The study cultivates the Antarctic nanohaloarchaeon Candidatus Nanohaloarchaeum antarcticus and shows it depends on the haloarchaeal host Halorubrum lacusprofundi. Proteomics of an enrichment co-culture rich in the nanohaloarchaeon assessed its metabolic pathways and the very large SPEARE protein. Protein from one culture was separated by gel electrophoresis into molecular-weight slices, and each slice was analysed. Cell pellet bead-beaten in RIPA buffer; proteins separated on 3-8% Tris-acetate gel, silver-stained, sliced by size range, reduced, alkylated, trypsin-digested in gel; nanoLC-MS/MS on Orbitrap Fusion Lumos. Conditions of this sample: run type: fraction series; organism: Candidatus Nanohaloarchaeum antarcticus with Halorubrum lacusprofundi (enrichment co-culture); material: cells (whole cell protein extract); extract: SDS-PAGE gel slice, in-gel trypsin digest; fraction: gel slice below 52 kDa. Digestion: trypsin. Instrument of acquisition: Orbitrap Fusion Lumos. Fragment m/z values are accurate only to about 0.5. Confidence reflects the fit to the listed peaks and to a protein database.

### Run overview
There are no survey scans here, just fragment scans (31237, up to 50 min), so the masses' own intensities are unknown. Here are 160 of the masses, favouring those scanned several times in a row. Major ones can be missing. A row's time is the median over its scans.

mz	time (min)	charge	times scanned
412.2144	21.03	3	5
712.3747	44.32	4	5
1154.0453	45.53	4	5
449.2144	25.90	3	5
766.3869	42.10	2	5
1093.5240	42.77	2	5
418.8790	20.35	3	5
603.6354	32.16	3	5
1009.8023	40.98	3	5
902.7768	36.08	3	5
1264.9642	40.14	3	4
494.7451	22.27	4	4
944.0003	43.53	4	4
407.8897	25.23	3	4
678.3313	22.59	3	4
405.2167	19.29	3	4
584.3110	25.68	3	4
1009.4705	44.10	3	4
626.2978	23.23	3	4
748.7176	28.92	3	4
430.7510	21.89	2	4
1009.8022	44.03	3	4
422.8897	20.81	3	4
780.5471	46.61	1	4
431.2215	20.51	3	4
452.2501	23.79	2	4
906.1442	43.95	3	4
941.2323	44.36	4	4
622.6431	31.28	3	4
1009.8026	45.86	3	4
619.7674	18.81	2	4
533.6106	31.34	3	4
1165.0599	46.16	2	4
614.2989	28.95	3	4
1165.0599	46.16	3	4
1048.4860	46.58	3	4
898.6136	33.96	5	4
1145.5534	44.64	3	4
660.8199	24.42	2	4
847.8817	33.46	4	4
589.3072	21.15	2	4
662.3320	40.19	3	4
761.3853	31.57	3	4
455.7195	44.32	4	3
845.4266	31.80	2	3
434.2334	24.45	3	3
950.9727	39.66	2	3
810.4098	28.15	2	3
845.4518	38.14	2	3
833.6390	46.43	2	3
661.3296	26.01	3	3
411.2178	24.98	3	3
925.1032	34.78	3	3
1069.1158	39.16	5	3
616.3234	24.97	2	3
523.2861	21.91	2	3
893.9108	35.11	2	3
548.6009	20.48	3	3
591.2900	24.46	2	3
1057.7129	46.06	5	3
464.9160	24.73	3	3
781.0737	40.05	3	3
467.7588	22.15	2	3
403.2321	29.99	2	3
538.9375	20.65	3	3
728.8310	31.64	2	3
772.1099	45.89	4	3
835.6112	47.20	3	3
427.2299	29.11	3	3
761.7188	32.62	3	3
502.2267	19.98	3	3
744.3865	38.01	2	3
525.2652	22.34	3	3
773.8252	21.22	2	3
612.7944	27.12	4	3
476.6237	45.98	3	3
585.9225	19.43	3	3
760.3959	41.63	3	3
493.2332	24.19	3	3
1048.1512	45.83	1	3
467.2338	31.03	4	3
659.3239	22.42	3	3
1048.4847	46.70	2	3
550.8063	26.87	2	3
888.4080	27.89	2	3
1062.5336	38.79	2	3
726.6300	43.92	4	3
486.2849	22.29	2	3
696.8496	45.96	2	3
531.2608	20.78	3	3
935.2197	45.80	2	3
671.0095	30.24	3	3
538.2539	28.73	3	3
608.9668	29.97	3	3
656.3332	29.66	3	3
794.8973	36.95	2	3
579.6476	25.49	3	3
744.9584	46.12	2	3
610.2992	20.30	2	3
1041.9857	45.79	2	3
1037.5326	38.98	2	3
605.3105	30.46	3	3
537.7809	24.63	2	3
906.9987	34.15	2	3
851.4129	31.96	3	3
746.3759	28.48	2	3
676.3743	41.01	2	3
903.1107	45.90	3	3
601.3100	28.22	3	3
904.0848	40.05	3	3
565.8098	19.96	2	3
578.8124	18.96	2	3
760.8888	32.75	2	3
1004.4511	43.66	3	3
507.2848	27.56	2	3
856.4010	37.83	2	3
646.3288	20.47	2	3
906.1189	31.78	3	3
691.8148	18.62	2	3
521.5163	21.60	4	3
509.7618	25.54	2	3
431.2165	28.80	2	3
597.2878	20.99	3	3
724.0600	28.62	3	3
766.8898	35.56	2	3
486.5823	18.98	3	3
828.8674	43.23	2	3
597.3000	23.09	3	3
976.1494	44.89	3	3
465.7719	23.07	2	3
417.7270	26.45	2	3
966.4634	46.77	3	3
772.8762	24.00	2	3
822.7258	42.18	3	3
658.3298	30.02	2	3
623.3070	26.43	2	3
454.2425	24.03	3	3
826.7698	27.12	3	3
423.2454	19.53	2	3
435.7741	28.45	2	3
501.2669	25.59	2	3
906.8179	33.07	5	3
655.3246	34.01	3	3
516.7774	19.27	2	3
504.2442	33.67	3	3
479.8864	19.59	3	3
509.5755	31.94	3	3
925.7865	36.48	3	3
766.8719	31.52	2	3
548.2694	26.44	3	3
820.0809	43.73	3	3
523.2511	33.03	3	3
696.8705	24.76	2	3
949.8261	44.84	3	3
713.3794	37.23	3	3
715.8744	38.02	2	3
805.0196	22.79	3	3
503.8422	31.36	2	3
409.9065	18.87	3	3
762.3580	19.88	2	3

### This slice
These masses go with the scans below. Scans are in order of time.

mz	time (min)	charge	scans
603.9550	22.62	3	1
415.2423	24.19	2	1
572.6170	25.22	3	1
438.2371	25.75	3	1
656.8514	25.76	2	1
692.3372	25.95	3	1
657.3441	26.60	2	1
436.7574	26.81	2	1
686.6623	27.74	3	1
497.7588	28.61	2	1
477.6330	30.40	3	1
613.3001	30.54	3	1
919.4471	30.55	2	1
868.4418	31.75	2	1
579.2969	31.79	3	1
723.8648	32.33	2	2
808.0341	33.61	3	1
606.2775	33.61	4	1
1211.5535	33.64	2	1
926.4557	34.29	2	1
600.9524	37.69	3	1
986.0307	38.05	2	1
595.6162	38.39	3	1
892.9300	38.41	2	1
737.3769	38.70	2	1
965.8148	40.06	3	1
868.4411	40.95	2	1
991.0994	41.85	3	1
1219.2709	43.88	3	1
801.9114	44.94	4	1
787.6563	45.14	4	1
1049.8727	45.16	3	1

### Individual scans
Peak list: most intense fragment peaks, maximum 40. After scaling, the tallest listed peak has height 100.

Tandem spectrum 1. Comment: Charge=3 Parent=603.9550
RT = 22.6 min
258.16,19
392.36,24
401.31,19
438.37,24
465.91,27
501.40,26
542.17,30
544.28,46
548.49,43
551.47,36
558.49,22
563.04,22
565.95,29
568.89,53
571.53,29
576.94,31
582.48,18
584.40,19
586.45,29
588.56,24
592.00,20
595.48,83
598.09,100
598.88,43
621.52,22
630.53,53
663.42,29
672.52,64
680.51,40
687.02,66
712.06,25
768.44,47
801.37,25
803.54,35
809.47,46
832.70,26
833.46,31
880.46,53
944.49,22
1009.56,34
Labelled peaks: y(3) +YQK 438.37, y(4) +I 551.47, y(5) +E 680.51, y(6) +E 809.47, y(7) +A 880.46, y(8) +E 1009.56, b(4) 544.28, b(5) +K 672.52, b(6) +E 801.37, b(6)^2+ 401.31, b(7)^2+ +E 465.91, b(8)^2+ +A 501.40, b(9)^2+ +E 565.95, b(10)^2+ +E 630.53, b(11)^2+ +I 687.02, b(12)^2+ +Y 768.44, b(13)^2+ +Q 832.70, y(5)-NH3 663.42, b(10)-H2O^2+ 621.52, y(2)-NH3 or a(2) 258.16, precursor-H2O^3+ 598.09
Candidate sequences:
#1 REEEKEEAEEIYQK, 99%

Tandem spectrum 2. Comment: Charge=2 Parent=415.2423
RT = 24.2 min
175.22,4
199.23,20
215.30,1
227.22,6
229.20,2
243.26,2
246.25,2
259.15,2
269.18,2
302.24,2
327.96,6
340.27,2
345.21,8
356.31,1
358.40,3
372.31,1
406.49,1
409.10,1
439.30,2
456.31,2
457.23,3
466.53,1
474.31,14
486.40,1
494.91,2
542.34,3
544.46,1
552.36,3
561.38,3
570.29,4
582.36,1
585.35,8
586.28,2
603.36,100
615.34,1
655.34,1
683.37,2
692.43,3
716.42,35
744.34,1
Labelled peaks: y(1) +R 175.22, y(3) +VA 345.21, y(4) +E 474.31, y(5) +E 603.36, y(6) +I 716.42, b(2) +II 227.22, y(5)-H2O 585.35, a(2) 199.23
Candidate sequences:
#1 IIEEVAR, 95%

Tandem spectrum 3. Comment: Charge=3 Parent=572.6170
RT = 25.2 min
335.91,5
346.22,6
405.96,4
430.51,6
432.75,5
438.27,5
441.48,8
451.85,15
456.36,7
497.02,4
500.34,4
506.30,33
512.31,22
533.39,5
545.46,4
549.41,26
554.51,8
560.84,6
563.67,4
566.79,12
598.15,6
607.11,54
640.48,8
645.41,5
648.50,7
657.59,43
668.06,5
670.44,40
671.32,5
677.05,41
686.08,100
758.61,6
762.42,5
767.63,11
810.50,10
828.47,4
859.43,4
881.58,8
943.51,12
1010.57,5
Labelled peaks: none made
Candidate sequences: not identified

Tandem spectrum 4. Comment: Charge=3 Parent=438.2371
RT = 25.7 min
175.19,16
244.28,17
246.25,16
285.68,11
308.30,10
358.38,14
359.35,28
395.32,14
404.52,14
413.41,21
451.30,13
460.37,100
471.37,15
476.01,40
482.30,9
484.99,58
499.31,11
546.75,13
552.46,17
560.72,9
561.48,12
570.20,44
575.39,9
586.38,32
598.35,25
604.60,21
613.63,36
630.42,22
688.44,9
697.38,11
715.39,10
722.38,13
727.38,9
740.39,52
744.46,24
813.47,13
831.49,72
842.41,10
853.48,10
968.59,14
Labelled peaks: y(1) +R 175.19, y(2) +A 246.25, y(3) +L 359.35, y(4) +T 460.37, y(6) +GL 630.42, y(7) +N 744.46, y(8) +S 831.49, y(9) +H 968.59, y(9)^2+ 484.99, y(12)^2+ +SGI 613.63, b(5) 482.30, b(8) +SNG 740.39, b(9) +L 853.48, y(8)-H2O 813.47, y(9)-H2O^2+ 476.01, b(8)-H2O 722.38, y(11)^2+ or b(12)^2+ 570.20
Candidate sequences:
#1 SSGIHSNGLTLAR, 99%

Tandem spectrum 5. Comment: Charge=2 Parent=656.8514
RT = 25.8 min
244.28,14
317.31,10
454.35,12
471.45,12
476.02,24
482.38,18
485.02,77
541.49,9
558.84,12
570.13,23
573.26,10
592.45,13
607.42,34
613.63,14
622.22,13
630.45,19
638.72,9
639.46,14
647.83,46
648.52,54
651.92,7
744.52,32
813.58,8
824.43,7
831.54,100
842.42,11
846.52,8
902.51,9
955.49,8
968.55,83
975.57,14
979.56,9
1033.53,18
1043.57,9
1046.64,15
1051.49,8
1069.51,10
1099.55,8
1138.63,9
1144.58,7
Same neutral mass as scan 4, at another charge and at about the same time. Recurring here: scan 4's b(5), y(6), y(7), y(8), y(9), y(9)^2+ and y(12)^2+.
Labelled peaks: y(6) 630.45, y(7) +N 744.52, y(8) +S 831.54, y(9) +H 968.55, y(9)^2+ 485.02, y(10)^2+ +I 541.49, y(12)^2+ +SG 613.63, b(5) 482.38, y(8)-H2O 813.58, y(9)-H2O^2+ 476.02, a(4) 317.31, a(5) 454.35, y(11)^2+ or b(12)^2+ 570.13, b(12) or y(11) 1138.63, precursor-H2O^2+ 647.83
Candidate sequences:
#1 SSGIHSNGLTLAR, 99%

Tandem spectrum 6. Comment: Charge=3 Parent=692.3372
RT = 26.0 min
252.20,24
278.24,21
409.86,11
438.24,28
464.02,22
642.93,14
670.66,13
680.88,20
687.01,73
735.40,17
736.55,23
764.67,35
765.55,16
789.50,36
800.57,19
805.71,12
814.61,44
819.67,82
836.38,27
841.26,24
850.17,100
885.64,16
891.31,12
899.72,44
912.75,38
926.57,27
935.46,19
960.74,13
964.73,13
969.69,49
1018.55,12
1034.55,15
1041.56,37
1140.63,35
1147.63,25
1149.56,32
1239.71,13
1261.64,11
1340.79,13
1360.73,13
Labelled peaks: y(2) +MK 278.24, y(8) 789.50, y(9) +H 926.57, y(9)^2+ 464.02, y(10) +D 1041.56, y(11) +V 1140.63, y(12) +V 1239.71, y(13) +T 1340.79, y(16)^2+ +PAE 819.67, y(18)^2+ +GE 912.75, y(19)^2+ +N 969.69, b(2) +HN 252.20, b(4) +GE 438.24, b(8) 836.38, b(9) +V 935.46, b(10) +V 1034.55, b(11) +D 1149.56, b(14)^2+ +HGQ 736.55, b(15)^2+ +G 764.67, b(16)^2+ +V 814.61, b(17)^2+ +A 850.17, b(18)^2+ +V 899.72, y(19)-H2O^2+ 960.74, b(16)-H2O^2+ 805.71, b(7) or y(14)^2+ 735.40
Candidate sequences:
#1 HNGEPAETVVDHGQGVAVMK, 99%

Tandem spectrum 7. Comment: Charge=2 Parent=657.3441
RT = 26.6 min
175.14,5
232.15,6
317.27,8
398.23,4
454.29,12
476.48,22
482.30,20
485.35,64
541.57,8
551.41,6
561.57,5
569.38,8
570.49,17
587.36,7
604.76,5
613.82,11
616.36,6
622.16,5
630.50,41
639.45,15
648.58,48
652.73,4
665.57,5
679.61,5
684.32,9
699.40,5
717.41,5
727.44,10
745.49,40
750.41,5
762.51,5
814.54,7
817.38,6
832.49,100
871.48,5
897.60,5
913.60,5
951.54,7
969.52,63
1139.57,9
Against scan 4, the neutral mass is about 0.98 Da heavier. The peaks in common include scan 4's b(5), y(6), y(9)^2+ and y(12)^2+.
Labelled peaks: y(6) 630.50, y(7) +N(deam) 745.49, y(8) +S 832.49, y(9) +H 969.52, y(9)^2+ 485.35, y(12)^2+ +SGI 613.82, b(3) +SSG 232.15, b(5) +IH 482.30, b(6) +S 569.38, b(7) +N(deam) 684.32, y(7)-H2O 727.44, y(8)-H2O 814.54, y(9)-H2O 951.54, y(9)-H2O^2+ 476.48, b(6)-H2O 551.41, a(4) 317.27, a(5) 454.29, y(11)^2+ or b(12)^2+ 570.49, b(12) or y(11) 1139.57, precursor-H2O^2+ 648.58
Candidate sequences:
#1 SSGIHSN(deam)GLTLAR, 99%

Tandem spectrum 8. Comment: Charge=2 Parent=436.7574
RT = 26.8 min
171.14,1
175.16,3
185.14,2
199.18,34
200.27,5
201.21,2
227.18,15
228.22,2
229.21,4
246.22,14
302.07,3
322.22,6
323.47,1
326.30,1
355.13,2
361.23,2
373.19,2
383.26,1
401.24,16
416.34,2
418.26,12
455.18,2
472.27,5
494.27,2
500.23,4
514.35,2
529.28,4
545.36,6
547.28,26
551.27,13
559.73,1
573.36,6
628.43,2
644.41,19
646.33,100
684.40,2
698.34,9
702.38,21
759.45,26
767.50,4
Labelled peaks: y(2) +VK 246.22, y(3) +D 361.23, y(4) +G 418.26, y(5) +E 547.28, y(6) +V 646.33, y(7) +L 759.45, b(2) +LL 227.18, b(3) +V 326.30, y(2)-NH3 229.21, y(4)-NH3 401.24, y(5)-H2O 529.28, y(6)-H2O 628.43, b(5)-H2O 494.27, a(2) 199.18, a(7) 698.34
Candidate sequences:
#1 LLVEGDVK, 95%

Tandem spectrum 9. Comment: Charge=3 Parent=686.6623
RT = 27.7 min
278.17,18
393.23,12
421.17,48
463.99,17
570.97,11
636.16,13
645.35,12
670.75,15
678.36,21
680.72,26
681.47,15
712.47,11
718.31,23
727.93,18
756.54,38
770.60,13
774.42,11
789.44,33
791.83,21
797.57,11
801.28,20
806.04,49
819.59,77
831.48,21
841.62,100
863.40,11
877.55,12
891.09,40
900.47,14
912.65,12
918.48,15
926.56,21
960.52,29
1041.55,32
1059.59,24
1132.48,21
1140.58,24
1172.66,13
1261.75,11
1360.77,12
Against scan 6, this peptide measures about 17.02 Da lighter. Recurring here: that scan's y(2), y(8), y(9), y(9)^2+, y(10), y(11), y(16)^2+ and y(18)^2+. Moved by the same mass, divided by the ion's charge: scan 6's b(4) to 421.17, b(9) to 918.48, b(11) to 1132.48, b(14)^2+ to 727.93, b(15)^2+ to 756.54.
Labelled peaks: y(2) +MK 278.17, y(8) 789.44, y(9) +H 926.56, y(9)^2+ 463.99, y(10) +D 1041.55, y(11) +V 1140.58, y(11)^2+ 570.97, y(13)^2+ +TV 670.75, y(16)^2+ +PAE 819.59, y(18)^2+ +GE 912.65, b(4) 421.17, b(7) +PAE 718.31, b(9) +TV 918.48, b(11) +VD 1132.48, b(14)^2+ +HGQ 727.93, b(15)^2+ +G 756.54, b(16)^2+ +V 806.04, b(17)^2+ +A 841.62, b(18)^2+ +V 891.09, b(8)-H2O 801.28, b(9)-H2O 900.47, precursor-H2O^3+ 680.72
Candidate sequences:
#1 HN(-nh3)GEPAETVVDHGQGVAVMK, 75%

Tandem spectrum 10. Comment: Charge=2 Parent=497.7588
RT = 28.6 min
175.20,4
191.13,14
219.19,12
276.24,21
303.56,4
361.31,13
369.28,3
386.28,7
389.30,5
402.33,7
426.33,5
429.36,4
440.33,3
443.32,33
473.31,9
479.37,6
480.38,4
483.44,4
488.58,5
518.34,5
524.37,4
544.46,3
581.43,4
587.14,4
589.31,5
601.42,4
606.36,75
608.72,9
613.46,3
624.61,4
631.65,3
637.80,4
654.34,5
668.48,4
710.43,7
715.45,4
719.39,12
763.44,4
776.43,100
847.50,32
Labelled peaks: y(1) +R 175.20, y(3) +PN 386.28, y(4) +G 443.32, y(5) +Y 606.36, y(6) +L 719.39, y(7) +G 776.43, y(8) +A 847.50, b(2) +FA 219.19, b(3) +G 276.24, b(4) +L 389.30, y(3)-NH3 369.28, y(4)-NH3 426.33, y(5)-NH3 589.31, a(2) 191.13, a(4) 361.31, a(5) 524.37
Candidate sequences:
#1 FAGLYGPNR, 99%

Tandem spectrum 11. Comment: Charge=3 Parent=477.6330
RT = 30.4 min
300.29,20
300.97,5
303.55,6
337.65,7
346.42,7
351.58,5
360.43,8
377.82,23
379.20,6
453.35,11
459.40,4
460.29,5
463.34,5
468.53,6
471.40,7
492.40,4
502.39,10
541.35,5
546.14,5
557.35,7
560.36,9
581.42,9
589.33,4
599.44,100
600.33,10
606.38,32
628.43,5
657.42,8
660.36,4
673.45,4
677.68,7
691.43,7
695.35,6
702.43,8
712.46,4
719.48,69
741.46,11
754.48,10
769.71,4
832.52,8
Labelled peaks: y(5) 502.39, y(6) +P 599.44, y(6)^2+ 300.29, y(7) +L 712.46, b(3) +LHQ 379.20, b(4) +L 492.40, b(5) +N 606.38, b(6) +L 719.48, b(6)^2+ 360.43, b(7) +L 832.52, b(5)-NH3 589.33, b(6)-NH3 702.43, y(6) 13C 600.33
Candidate sequences:
#1 LHQLNLLPGIGKK, 99%

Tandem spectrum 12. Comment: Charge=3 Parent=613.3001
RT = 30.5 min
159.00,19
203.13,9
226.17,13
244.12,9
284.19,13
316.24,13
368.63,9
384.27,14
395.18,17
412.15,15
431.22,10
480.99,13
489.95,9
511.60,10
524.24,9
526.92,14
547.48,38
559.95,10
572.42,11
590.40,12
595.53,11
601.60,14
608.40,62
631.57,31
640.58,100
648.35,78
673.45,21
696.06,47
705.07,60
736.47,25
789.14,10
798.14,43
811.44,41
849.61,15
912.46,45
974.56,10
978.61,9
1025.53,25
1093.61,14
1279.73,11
Labelled peaks: y(2) +HK 284.19, y(5) +PQV 608.40, y(6) +K 736.47, y(7) +I 849.61, y(8) +E 978.61, y(8)^2+ 489.95, y(9) +D 1093.61, y(9)^2+ 547.48, y(10) +W 1279.73, y(10)^2+ 640.58, y(11)^2+ +E 705.07, y(12)^2+ +W 798.14, b(2) +EN 244.12, y(5)-H2O 590.40, y(8)-H2O^2+ 480.99, y(10)-H2O^2+ 631.57, y(11)-H2O^2+ 696.06, y(12)-H2O^2+ 789.14, b(2)-H2O 226.17, b(3)-H2O 412.15, imm(W) 159.00
Candidate sequences:
#1 ENWEWDEIKPQVHK, 99%

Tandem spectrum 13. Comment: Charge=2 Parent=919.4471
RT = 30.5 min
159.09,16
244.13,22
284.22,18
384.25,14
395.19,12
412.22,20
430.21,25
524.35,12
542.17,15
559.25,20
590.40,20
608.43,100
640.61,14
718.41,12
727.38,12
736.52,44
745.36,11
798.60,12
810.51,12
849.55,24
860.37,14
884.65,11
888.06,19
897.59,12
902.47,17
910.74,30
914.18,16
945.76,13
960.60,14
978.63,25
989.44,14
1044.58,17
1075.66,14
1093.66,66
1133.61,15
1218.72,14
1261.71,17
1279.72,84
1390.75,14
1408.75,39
The same neutral mass as scan 12, at another charge and at about the same time. The peaks in common include scan 12's y(2), y(5), y(6), y(7), y(8), y(9), y(10) and y(10)^2+.
Labelled peaks: y(2) +HK 284.22, y(5) +PQV 608.43, y(6) +K 736.52, y(7) +I 849.55, y(8) +E 978.63, y(9) +D 1093.66, y(10) +W 1279.72, y(10)^2+ 640.61, y(11) +E 1408.75, b(2) +EN 244.13, b(3) +W 430.21, b(4) +E 559.25, b(5) +W 745.36, b(6) +D 860.37, b(7) +E 989.44, y(5)-H2O 590.40, y(6)-H2O 718.41, y(8)-H2O 960.60, y(9)-H2O 1075.66, y(10)-H2O 1261.71, y(11)-H2O 1390.75, b(3)-H2O 412.22, b(4)-NH3 542.17, b(5)-H2O 727.38, precursor-H2O^2+ 910.74, imm(W) 159.09
Candidate sequences:
#1 ENWEWDEIKPQVHK, 99%

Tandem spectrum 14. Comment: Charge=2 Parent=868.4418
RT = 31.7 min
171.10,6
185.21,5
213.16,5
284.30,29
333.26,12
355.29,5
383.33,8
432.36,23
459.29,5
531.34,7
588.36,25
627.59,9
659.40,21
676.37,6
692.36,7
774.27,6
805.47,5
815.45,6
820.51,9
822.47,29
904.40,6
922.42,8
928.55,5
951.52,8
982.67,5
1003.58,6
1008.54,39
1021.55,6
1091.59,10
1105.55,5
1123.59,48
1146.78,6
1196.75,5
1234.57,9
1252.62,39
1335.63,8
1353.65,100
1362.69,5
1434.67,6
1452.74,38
Labelled peaks: y(3) +GEK 333.26, y(4) +V 432.36, y(5) +V 531.34, y(6) +G 588.36, y(7) +A 659.40, y(8) +Y 822.47, y(9) +E 951.52, y(10) +G 1008.54, y(11) +D 1123.59, y(12) +E 1252.62, y(13) +T 1353.65, y(14) +V 1452.74, b(2) +GI 171.10, b(3) +I 284.30, b(4) +V 383.33, y(8)-NH3 805.47, y(11)-H2O 1105.55, y(12)-H2O 1234.57, y(13)-H2O 1335.63, y(14)-H2O 1434.67, a(4) 355.29
Candidate sequences:
#1 GIIVTEDGEYAGVVGEK, 99%

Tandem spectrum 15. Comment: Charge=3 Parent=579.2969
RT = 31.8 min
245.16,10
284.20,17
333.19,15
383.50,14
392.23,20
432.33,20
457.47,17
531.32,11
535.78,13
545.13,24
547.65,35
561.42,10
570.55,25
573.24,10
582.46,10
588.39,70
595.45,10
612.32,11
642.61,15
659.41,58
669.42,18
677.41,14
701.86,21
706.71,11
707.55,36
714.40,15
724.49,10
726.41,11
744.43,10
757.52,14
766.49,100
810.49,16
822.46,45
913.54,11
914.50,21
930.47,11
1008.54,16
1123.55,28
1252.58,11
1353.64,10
Same neutral mass as scan 14, at another charge and at about the same time. The peaks in common include scan 14's y(5), y(6), y(7), y(8), y(10), y(11), y(12) and y(13).
Labelled peaks: y(3) +GEK 333.19, y(4) +V 432.33, y(5) +V 531.32, y(6) +G 588.39, y(7) +A 659.41, y(8) +Y 822.46, y(10) +GE 1008.54, y(11) +D 1123.55, y(12) +E 1252.58, y(13) +T 1353.64, y(13)^2+ 677.41, b(3) +GII 284.20, b(9) 914.50, b(6)-H2O 595.45
Candidate sequences:
#1 GIIVTEDGEYAGVVGEK, 99%

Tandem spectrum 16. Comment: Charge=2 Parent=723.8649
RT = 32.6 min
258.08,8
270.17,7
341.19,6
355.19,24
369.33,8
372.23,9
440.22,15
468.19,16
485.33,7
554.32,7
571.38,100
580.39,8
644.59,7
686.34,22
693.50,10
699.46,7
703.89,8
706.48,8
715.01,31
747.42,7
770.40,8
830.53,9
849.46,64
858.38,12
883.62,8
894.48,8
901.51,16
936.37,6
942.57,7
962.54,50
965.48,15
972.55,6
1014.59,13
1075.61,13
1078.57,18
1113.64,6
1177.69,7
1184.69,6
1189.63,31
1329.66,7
Labelled peaks: y(5) 571.38, y(6) +D 686.34, y(7) +Y 849.46, y(8) +L 962.54, y(9) +L 1075.61, y(10) +N 1189.63, b(2) +QE 258.08, b(3) +N 372.23, b(4) +L 485.33, y(5)-NH3 554.32, b(3)-NH3 355.19, b(4)-NH3 468.19, b(5)-H2O 580.39, b(7)-H2O 858.38, precursor-H2O^2+ 715.01
Candidate sequences:
#1 QENLLYDPEIGR, 99%

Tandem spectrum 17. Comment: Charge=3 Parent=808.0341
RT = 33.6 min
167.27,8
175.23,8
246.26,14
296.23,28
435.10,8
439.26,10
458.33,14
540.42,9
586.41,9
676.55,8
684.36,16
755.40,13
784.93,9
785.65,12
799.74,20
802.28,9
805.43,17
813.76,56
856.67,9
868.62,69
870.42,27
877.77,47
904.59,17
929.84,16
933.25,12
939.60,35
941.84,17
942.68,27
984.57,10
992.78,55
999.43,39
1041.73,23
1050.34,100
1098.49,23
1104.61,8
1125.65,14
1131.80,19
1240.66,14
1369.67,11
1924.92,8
Labelled peaks: y(1) +R 175.23, y(4) +HLD 540.42, y(7) +WEE 984.57, y(12)^2+ 784.93, y(13)^2+ +G 813.76, y(16)^2+ +TEQ 992.78, y(17)^2+ +D 1050.34, y(18)^2+ +Y 1131.80, b(3) +C(cam)YD 439.26, a(2) 296.23, b(14)-H2O^2+ or y(14)-H2O^2+ 868.62, y(14)^2+ or b(14)^2+ 877.77, b(15)^2+ or y(15)^2+ 941.84, precursor-H2O^3+ 802.28
Candidate sequences:
#1 C(cam)YDTEQGPAIFRWEEHLDR, 99%

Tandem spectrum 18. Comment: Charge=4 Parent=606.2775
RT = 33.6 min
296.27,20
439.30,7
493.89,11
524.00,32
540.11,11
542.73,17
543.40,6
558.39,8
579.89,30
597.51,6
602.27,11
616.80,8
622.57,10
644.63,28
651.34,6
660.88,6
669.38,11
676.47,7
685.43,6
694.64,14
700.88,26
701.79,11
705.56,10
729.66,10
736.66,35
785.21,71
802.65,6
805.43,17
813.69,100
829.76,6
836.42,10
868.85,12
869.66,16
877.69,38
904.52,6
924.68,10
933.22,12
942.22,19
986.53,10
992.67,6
The same neutral mass as scan 17, at another charge and at about the same time. Shared peaks include that scan's b(3), y(12)^2+, y(13)^2+ and y(16)^2+.
Labelled peaks: y(5) 669.38, y(9)^2+ 644.63, y(10)^2+ +I 700.88, y(11)^2+ +A 736.66, y(12)^2+ +P 785.21, y(12)^3+ 524.00, y(13)^2+ +G 813.69, y(13)^3+ 542.73, y(16)^2+ +TEQ 992.67, b(3) +C(cam)YD 439.30, b(7)-H2O 836.42, b(4) or y(4) 540.11, y(14)^2+ or b(14)^2+ 877.69, y(15)^2+ or b(15)^2+ 942.22
Candidate sequences:
#1 C(cam)YDTEQGPAIFRWEEHLDR, 99%

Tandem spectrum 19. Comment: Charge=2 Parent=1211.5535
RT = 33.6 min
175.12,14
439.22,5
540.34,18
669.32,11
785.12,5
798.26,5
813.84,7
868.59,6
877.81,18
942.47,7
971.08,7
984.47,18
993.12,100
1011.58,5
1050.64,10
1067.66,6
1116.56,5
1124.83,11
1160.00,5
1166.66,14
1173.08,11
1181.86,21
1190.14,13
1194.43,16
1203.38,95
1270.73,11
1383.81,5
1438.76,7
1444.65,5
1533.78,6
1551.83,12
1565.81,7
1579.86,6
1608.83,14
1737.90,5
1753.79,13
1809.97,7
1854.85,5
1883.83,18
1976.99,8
Same neutral mass as scan 17, at another charge and at about the same time. Recurring here: scan 17's b(3), y(1), y(4), y(7) and y(12)^2+.
Labelled peaks: y(1) +R 175.12, y(4) +HLD 540.34, y(6) +EE 798.26, y(7) +W 984.47, y(12)^2+ 785.12, b(3) +C(cam)YD 439.22, b(12) 1438.76, b(14) +WE 1753.79, b(18)^2+ 1124.83, y(9)-NH3 1270.73, y(10)-NH3 1383.81, y(12)-NH3 1551.83, y(13)-NH3 1608.83, a(15) 1854.85, y(5) or b(5) 669.32, y(14)^2+ or b(14)^2+ 877.81, precursor-NH3^2+ 1203.38
Candidate sequences:
#1 C(cam)YDTEQGPAIFRWEEHLDR, 99%

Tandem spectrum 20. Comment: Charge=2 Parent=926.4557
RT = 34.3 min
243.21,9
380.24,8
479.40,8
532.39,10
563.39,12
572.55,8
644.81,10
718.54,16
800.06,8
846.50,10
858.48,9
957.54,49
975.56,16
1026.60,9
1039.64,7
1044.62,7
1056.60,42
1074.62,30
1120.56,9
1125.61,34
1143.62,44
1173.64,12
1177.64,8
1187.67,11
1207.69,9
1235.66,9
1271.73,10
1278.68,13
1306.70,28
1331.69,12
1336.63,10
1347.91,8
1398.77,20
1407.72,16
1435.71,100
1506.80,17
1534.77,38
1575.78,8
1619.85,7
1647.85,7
Labelled peaks: b(9) 957.54, b(9)^2+ 479.40, b(10) +V 1056.60, b(11) +S 1143.62, b(11)^2+ 572.55, b(12) +Y 1306.70, b(13) +E 1435.71, b(13)^2+ 718.54, b(14) +V 1534.77, b(15) +L 1647.85, b(10)-NH3 1039.64, b(11)-H2O 1125.61, a(12) 1278.68, a(13) 1407.72, a(14) 1506.80, a(15) 1619.85
Candidate sequences:
#1 VTDALRDADVSYEVLEG, 65%

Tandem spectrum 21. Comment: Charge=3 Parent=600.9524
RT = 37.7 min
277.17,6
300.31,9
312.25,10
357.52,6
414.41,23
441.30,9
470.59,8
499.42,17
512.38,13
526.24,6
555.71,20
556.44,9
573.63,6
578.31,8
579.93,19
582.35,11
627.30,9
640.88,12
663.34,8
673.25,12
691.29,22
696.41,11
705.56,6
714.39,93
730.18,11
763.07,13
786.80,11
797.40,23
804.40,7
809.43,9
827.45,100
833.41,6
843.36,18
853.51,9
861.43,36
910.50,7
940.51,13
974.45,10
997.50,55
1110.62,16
Labelled peaks: y(2) +HR 312.25, y(3) +E 441.30, y(4) +A 512.38, y(5)^2+ +S 300.31, y(6) +D 714.39, y(7) +L 827.45, y(7)^2+ 414.41, y(8) +I 940.51, y(9) +G 997.50, y(9)^2+ 499.42, y(10) +L 1110.62, y(10)^2+ 555.71, y(12)^2+ +GL 640.88, y(13)^2+ +E 705.56, y(14)^2+ +D 763.07, b(2) +M(ox)E 277.17, b(5) +DEG 578.31, b(6) +L 691.29, b(7) +L 804.40, b(8) +G 861.43, b(9) +I 974.45, y(5)-NH3 582.35, y(7)-H2O 809.43, b(6)-H2O 673.25, b(8)-H2O 843.36, a(6) 663.34, a(8) 833.41, y(8)^2+ or y(13)^3+ 470.59, y(13)-H2O^2+ or y(6)-H2O 696.41
Candidate sequences:
#1 M(ox)EDEGLLGILDSAEHR, 99%

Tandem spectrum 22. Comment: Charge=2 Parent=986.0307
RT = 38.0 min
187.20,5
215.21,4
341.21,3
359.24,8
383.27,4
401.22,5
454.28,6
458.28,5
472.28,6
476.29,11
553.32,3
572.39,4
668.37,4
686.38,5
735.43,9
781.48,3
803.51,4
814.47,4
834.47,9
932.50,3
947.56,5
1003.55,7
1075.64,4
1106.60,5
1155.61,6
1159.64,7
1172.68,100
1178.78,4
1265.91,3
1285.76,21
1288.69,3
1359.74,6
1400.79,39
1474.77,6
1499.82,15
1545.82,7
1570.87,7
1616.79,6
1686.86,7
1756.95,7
Labelled peaks: y(3) +PSR 359.24, y(4) +V 458.28, y(5) +N 572.39, y(6) +Y 735.43, y(7) +V 834.47, y(8) +I 947.56, y(9) +Q 1075.64, y(10) +P 1172.68, y(11) +L 1285.76, y(12) +D 1400.79, y(13) +V 1499.82, y(14) +A 1570.87, y(16) +AD 1756.95, b(2) +TI 215.21, b(4) +AD 401.22, b(5) +A 472.28, b(7) +VD 686.38, y(3)-H2O 341.21, y(10)-NH3 1155.61, b(4)-H2O 383.27, b(5)-H2O 454.28, b(6)-H2O 553.32, b(7)-H2O 668.37, b(8)-H2O 781.48, a(2) 187.20
Candidate sequences:
#1 TIADAVDLPQIVYNVPSR, 99%

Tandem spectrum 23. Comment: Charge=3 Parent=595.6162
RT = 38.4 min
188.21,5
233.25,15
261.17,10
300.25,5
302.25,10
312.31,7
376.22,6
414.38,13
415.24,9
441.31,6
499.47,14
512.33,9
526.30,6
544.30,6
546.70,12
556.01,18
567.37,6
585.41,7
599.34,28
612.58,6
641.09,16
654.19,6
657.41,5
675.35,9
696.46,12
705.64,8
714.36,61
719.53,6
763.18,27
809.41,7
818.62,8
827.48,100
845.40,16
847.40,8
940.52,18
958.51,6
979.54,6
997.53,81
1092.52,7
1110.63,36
Against scan 21, this peptide measures about 16.01 Da lighter. Shared peaks include that scan's y(8), y(9), y(9)^2+, y(10), y(10)^2+, y(12)^2+, y(13)^2+ and y(14)^2+. Shifted by that mass: scan 21's b(2) to 261.17, b(6) to 675.35, b(8) to 845.40, b(9) to 958.51.
Labelled peaks: y(2) +HR 312.31, y(3) +E 441.31, y(4) +A 512.33, y(5) +S 599.34, y(5)^2+ 300.25, y(6) +D 714.36, y(7) +L 827.48, y(8) +I 940.52, y(9) +G 997.53, y(9)^2+ 499.47, y(10) +L 1110.63, y(10)^2+ 556.01, y(11)^2+ +L 612.58, y(12)^2+ +G 641.09, y(13)^2+ +E 705.64, y(14)^2+ +D 763.18, b(2) +ME 261.17, b(3) +D 376.22, b(6) +EGL 675.35, b(8) +LG 845.40, b(9) +I 958.51, y(7)-H2O 809.41, y(9)-H2O 979.54, y(15)-H2O^2+ 818.62, b(5)-H2O 544.30, b(6)-H2O 657.41, y(7)^2+ or b(8)-H2O^2+ 414.38, y(13)-H2O^2+ or y(6)-H2O 696.46
Candidate sequences:
#1 MEDEGLLGILDSAEHR, 90%

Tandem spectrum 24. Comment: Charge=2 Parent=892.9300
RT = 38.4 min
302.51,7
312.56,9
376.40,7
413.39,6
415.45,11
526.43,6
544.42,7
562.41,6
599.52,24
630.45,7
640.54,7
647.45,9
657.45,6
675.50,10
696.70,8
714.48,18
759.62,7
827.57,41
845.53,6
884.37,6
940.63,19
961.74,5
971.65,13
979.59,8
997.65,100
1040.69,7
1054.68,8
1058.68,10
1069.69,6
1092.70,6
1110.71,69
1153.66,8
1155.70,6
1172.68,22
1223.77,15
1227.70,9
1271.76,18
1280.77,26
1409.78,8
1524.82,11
Same neutral mass as scan 23, at another charge and at about the same time. The peaks in common include that scan's b(8), y(2), y(5), y(6), y(7), y(8), y(9) and y(10).
Labelled peaks: y(2) +HR 312.56, y(5) +SAE 599.52, y(6) +D 714.48, y(7) +L 827.57, y(8) +I 940.63, y(9) +G 997.65, y(10) +L 1110.71, y(11) +L 1223.77, y(12) +G 1280.77, y(13) +E 1409.78, y(14) +D 1524.82, b(3) +MED 376.40, b(5) +EG 562.41, b(6) +L 675.50, b(8) +LG 845.53, y(9)-H2O 979.59, y(10)-H2O 1092.70, y(13)-H2O^2+ 696.70, b(5)-H2O 544.42, b(6)-H2O 657.45, b(10)-NH3 1054.68, a(6) 647.45
Candidate sequences:
#1 MEDEGLLGILDSAEHR, 99%

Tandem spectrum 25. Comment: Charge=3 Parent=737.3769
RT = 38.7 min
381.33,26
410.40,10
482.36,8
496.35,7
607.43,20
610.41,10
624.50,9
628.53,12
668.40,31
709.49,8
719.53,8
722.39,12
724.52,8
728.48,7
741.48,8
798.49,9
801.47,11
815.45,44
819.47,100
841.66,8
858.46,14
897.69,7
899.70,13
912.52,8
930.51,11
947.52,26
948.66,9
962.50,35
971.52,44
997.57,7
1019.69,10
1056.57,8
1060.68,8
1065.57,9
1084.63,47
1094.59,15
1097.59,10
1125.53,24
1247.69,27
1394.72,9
Labelled peaks: y(5) 607.43, y(6) +D 722.39, y(7) +P 819.47, y(7)^2+ 410.40, y(8) +Q 947.52, y(9) +F 1094.59, b(6) 628.53, b(7) +L 741.48, b(8) +G 798.49, b(9) +T 899.70, y(7)-H2O 801.47, y(8)-NH3 930.51, y(12)-NH3 1394.72, b(6)-H2O 610.41, b(7)-NH3 724.52, y(8) 13C 948.66
Candidate sequences:
#1 TATLQLLGTSEFQPDFVGER picked at isotope +1, 90%

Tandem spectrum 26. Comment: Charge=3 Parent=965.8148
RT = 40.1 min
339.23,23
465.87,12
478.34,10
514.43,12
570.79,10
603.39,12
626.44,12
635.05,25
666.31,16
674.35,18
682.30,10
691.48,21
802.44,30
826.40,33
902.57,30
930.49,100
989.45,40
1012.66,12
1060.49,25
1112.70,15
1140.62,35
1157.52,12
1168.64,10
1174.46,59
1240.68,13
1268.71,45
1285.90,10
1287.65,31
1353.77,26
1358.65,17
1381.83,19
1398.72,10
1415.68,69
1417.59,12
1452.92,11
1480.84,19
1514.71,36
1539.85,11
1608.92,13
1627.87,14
Labelled peaks: y(4) 478.34, y(6) +GM 666.31, y(7) +C(cam) 826.40, y(8) +Y 989.45, y(9) +A 1060.49, y(10) +N 1174.46, y(11) +I 1287.65, y(12) +A 1358.65, y(13) +G 1415.68, y(14) +V 1514.71, y(15) +I 1627.87, b(5) 603.39, b(6) +A 674.35, b(7) +Q 802.44, b(8) +Q 930.49, b(8)^2+ 465.87, b(9)^2+ +P 514.43, b(10) +L 1140.62, b(10)^2+ 570.79, b(11) +Q 1268.71, b(11)^2+ 635.05, b(12) +I 1381.83, b(12)^2+ 691.48, b(13) +V 1480.84, b(15) +GA 1608.92, y(10)-NH3 1157.52, a(8) 902.57, a(10) 1112.70, a(11) 1240.68, a(12) 1353.77
Candidate sequences:
#1 FRDALAQQPLQIVGAINAYC(cam)GMMAEK, 99%

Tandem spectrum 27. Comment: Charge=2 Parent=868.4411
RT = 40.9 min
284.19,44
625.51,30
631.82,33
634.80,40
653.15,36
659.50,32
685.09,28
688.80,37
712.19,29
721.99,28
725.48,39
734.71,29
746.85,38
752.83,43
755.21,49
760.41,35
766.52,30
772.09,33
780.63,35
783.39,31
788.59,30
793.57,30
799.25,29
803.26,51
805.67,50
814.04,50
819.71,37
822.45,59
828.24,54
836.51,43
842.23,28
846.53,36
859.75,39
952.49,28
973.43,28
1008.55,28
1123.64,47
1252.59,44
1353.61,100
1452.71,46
The same neutral mass as scan 15, in a different charge state, but 9 min later. The peaks in common include that scan's b(3), y(7), y(8), y(10), y(11), y(12) and y(13).
Labelled peaks: y(7) 659.50, y(8) +Y 822.45, y(10) +GE 1008.55, y(11) +D 1123.64, y(12) +E 1252.59, y(13) +T 1353.61, y(14) +V 1452.71, y(15)^2+ +I 783.39, b(3) +GII 284.19, precursor-H2O^2+ 859.75
Candidate sequences:
#1 GIIVTEDGEYAGVVGEK, 99%

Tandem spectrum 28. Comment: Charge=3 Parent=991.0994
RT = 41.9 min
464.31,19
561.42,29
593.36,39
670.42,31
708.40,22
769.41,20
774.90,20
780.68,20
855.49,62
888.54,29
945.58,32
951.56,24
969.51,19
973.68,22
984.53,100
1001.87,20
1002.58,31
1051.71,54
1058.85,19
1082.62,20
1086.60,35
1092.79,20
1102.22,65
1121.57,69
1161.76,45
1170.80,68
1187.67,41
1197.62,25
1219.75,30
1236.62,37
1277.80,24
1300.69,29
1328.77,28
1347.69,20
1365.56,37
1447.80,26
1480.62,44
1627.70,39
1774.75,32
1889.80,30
Labelled peaks: y(4) 464.31, y(5) +E 593.36, y(6) +D 708.40, y(7) +F 855.49, y(8) +E 984.53, y(9) +H 1121.57, y(9)^2+ 561.42, y(10) +D 1236.62, y(11) +E 1365.56, y(12) +D 1480.62, y(13) +F 1627.70, y(14) +F 1774.75, y(15) +D 1889.80, y(15)^2+ 945.58, y(16)^2+ +L 1001.87, y(17)^2+ +V 1051.71, y(18)^2+ +T 1102.22, y(19)^2+ +H 1170.80, y(19)^3+ 780.68, y(21)^2+ +DV 1277.80, b(7) 769.41, b(9) +TV 969.51, b(10) +L 1082.62, b(11) +D 1197.62, b(18)^2+ 1058.85, y(11)-H2O 1347.69, b(9)-H2O 951.56
Candidate sequences:
#1 NAMTDVHTVLDFFDEDHEFDEAAFR, 99%

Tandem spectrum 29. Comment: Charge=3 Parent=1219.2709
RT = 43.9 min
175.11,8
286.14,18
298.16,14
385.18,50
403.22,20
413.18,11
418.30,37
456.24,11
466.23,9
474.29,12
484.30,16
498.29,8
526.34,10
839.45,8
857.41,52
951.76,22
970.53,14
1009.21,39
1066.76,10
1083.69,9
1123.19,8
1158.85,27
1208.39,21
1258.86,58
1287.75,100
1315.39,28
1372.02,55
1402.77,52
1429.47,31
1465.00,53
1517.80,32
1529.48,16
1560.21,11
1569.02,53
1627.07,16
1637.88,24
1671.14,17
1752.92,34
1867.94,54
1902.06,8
Labelled peaks: y(1) +R 175.11, y(4) +AGD 418.30, y(9) 857.41, y(10) +L 970.53, y(11) +I 1083.69, y(13) +GF 1287.75, y(14) +D 1402.77, y(15) +D 1517.80, y(18) +RLD 1902.06, y(18)^2+ 951.76, y(19)^2+ +D 1009.21, y(20)^2+ +D 1066.76, y(21)^2+ +I 1123.19, y(22)^2+ +A 1158.85, y(23)^2+ +V 1208.39, y(24)^2+ +T 1258.86, y(25)^2+ +L 1315.39, y(26)^2+ +L 1372.02, y(27)^2+ +D 1429.47, y(28)^2+ +A 1465.00, y(29)^2+ +E 1529.48, y(32)^2+ +SVP 1671.14, b(4) 403.22, y(9)-H2O 839.45, y(30)-H2O^2+ 1569.02, b(3)-H2O 298.16, b(4)-H2O 385.18, b(5)-H2O 484.30, a(5) 474.29
Candidate sequences:
#1 VSESVPEADLLTVAIDDRLDDDGFILPGLGDAGDR, 99%

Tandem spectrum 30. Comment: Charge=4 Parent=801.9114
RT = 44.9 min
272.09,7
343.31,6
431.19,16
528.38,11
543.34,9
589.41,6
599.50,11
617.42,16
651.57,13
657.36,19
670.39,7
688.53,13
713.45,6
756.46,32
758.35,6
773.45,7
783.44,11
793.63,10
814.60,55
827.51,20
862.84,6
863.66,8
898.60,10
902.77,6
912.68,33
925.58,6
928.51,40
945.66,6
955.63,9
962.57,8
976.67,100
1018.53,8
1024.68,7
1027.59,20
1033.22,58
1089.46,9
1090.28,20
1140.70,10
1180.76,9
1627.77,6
Labelled peaks: y(2) +PR 272.09, y(3) +A 343.31, y(5) +NA 528.38, y(6) +E 657.36, y(7) +V 756.46, y(8) +A 827.51, y(9) +T 928.51, y(10) +V 1027.59, y(11) +L 1140.70, b(13) 1627.77, b(13)^2+ 814.60, b(14)^2+ +P 862.84, b(15)^2+ +V 912.68, b(16)^2+ +Q 976.67, b(16)^3+ 651.57, b(17)^2+ +I 1033.22, b(18)^2+ +L 1089.46, b(20)^3+ +VT 793.63, b(4)-H2O 431.19, b(20)-H2O^2+ 1180.76
Candidate sequences:
#1 DAFDIIH(cam)ERTEENPVQILVTAVENAAPR, 15%
#2 DAFDIIHERTE(cam)ENPVQILVTAVENAAPR, 5%
#3 DAFDIIHERTEE(cam)NPVQILVTAVENAAPR, 5%
#4 DAFDIIHE(cam)RTEENPVQILVTAVENAAPR, 5%

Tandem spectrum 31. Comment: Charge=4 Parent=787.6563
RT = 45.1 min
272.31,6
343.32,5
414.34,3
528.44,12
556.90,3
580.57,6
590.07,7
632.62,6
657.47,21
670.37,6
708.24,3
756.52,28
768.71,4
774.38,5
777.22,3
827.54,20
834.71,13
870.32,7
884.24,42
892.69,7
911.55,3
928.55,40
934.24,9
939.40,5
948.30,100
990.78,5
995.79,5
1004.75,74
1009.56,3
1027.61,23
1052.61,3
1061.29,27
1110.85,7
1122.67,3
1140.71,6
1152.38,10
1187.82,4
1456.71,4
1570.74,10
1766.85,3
Labelled peaks: y(2) +PR 272.31, y(3) +A 343.32, y(4) +A 414.34, y(5) +N 528.44, y(6) +E 657.47, y(7) +V 756.52, y(8) +A 827.54, y(9) +T 928.55, y(10) +V 1027.61, y(11) +L 1140.71, b(12) 1456.71, b(13) +N 1570.74, b(14)^2+ +P 834.71, b(15) +V 1766.85, b(15)^2+ 884.24, b(16)^2+ +Q 948.30, b(17)^2+ +I 1004.75, b(18)^2+ +L 1061.29, b(19)^2+ +V 1110.85, y(10)-H2O 1009.56, y(11)-H2O 1122.67, b(17)-H2O^2+ 995.79, b(20)-H2O^2+ 1152.38, b(21)-H2O^2+ 1187.82
Candidate sequences:
#1 DAFDIIHERTEENPVQILVTAVENAAPR, 99%

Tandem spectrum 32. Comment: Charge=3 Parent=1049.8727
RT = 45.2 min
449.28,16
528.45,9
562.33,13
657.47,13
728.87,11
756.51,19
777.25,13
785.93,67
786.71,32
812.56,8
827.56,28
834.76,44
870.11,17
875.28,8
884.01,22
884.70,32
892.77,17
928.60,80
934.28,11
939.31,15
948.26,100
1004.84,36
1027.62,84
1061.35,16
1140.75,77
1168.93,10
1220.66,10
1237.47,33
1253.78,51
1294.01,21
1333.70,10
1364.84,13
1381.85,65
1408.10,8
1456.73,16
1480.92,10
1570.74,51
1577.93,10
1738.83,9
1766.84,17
The same neutral mass as scan 31, at another charge and at about the same time. Shared peaks include that scan's b(18)^2+, y(5), y(6), y(7), y(8), y(9), y(10) and y(11).
Labelled peaks: y(5) 528.45, y(6) +E 657.47, y(7) +V 756.51, y(8) +A 827.56, y(9) +T 928.60, y(10) +V 1027.62, y(11) +L 1140.75, y(12) +I 1253.78, y(13) +Q 1381.85, y(14) +V 1480.92, y(15) +P 1577.93, y(21)^2+ 1168.93, y(22)^2+ +H 1237.47, y(23)^2+ +I 1294.01, y(25)^2+ +DI 1408.10, b(4) 449.28, b(5) +I 562.33, b(7) +IH 812.56, b(12) 1456.73, b(12)^2+ 728.87, b(13) +N 1570.74, b(13)^2+ 785.93, b(14)^2+ +P 834.76, b(15) +V 1766.84, b(15)^2+ 884.01, b(16)^2+ +Q 948.26, b(17)^2+ +I 1004.84, b(18)^2+ +L 1061.35, y(13)-NH3 1364.84, b(15)-H2O^2+ 875.28, b(16)-H2O^2+ or y(25)^3+ 939.31
Candidate sequences:
#1 DAFDIIHERTEENPVQILVTAVENAAPR, 99%

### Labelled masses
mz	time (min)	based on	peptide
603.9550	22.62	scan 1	REEEKEEAEEIYQK
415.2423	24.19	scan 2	IIEEVAR
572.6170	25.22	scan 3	not assigned
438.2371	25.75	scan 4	SSGIHSNGLTLAR
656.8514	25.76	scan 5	SSGIHSNGLTLAR
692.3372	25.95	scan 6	HNGEPAETVVDHGQGVAVMK
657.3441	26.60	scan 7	SSGIHSN(deam)GLTLAR
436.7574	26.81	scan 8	LLVEGDVK
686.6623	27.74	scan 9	HN(-nh3)GEPAETVVDHGQGVAVMK (uncertain)
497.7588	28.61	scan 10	FAGLYGPNR
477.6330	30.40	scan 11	LHQLNLLPGIGKK
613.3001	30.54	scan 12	ENWEWDEIKPQVHK
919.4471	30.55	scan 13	ENWEWDEIKPQVHK
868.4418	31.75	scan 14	GIIVTEDGEYAGVVGEK
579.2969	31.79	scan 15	GIIVTEDGEYAGVVGEK
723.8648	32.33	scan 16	QENLLYDPEIGR
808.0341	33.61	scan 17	C(cam)YDTEQGPAIFRWEEHLDR
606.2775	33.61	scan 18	C(cam)YDTEQGPAIFRWEEHLDR
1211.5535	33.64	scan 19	C(cam)YDTEQGPAIFRWEEHLDR
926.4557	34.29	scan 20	VTDALRDADVSYEVLEG (uncertain)
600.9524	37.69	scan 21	M(ox)EDEGLLGILDSAEHR
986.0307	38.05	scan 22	TIADAVDLPQIVYNVPSR
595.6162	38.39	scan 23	MEDEGLLGILDSAEHR
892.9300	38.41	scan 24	MEDEGLLGILDSAEHR
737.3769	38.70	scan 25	TATLQLLGTSEFQPDFVGER picked at isotope +1
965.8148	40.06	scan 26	FRDALAQQPLQIVGAINAYC(cam)GMMAEK
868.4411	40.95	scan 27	GIIVTEDGEYAGVVGEK
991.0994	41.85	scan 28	NAMTDVHTVLDFFDEDHEFDEAAFR
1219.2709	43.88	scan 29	VSESVPEADLLTVAIDDRLDDDGFILPGLGDAGDR
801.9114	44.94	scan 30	DAFDIIH(cam)ERTEENPVQILVTAVENAAPR (only a guess)
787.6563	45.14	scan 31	DAFDIIHERTEENPVQILVTAVENAAPR
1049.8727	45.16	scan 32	DAFDIIHERTEENPVQILVTAVENAAPR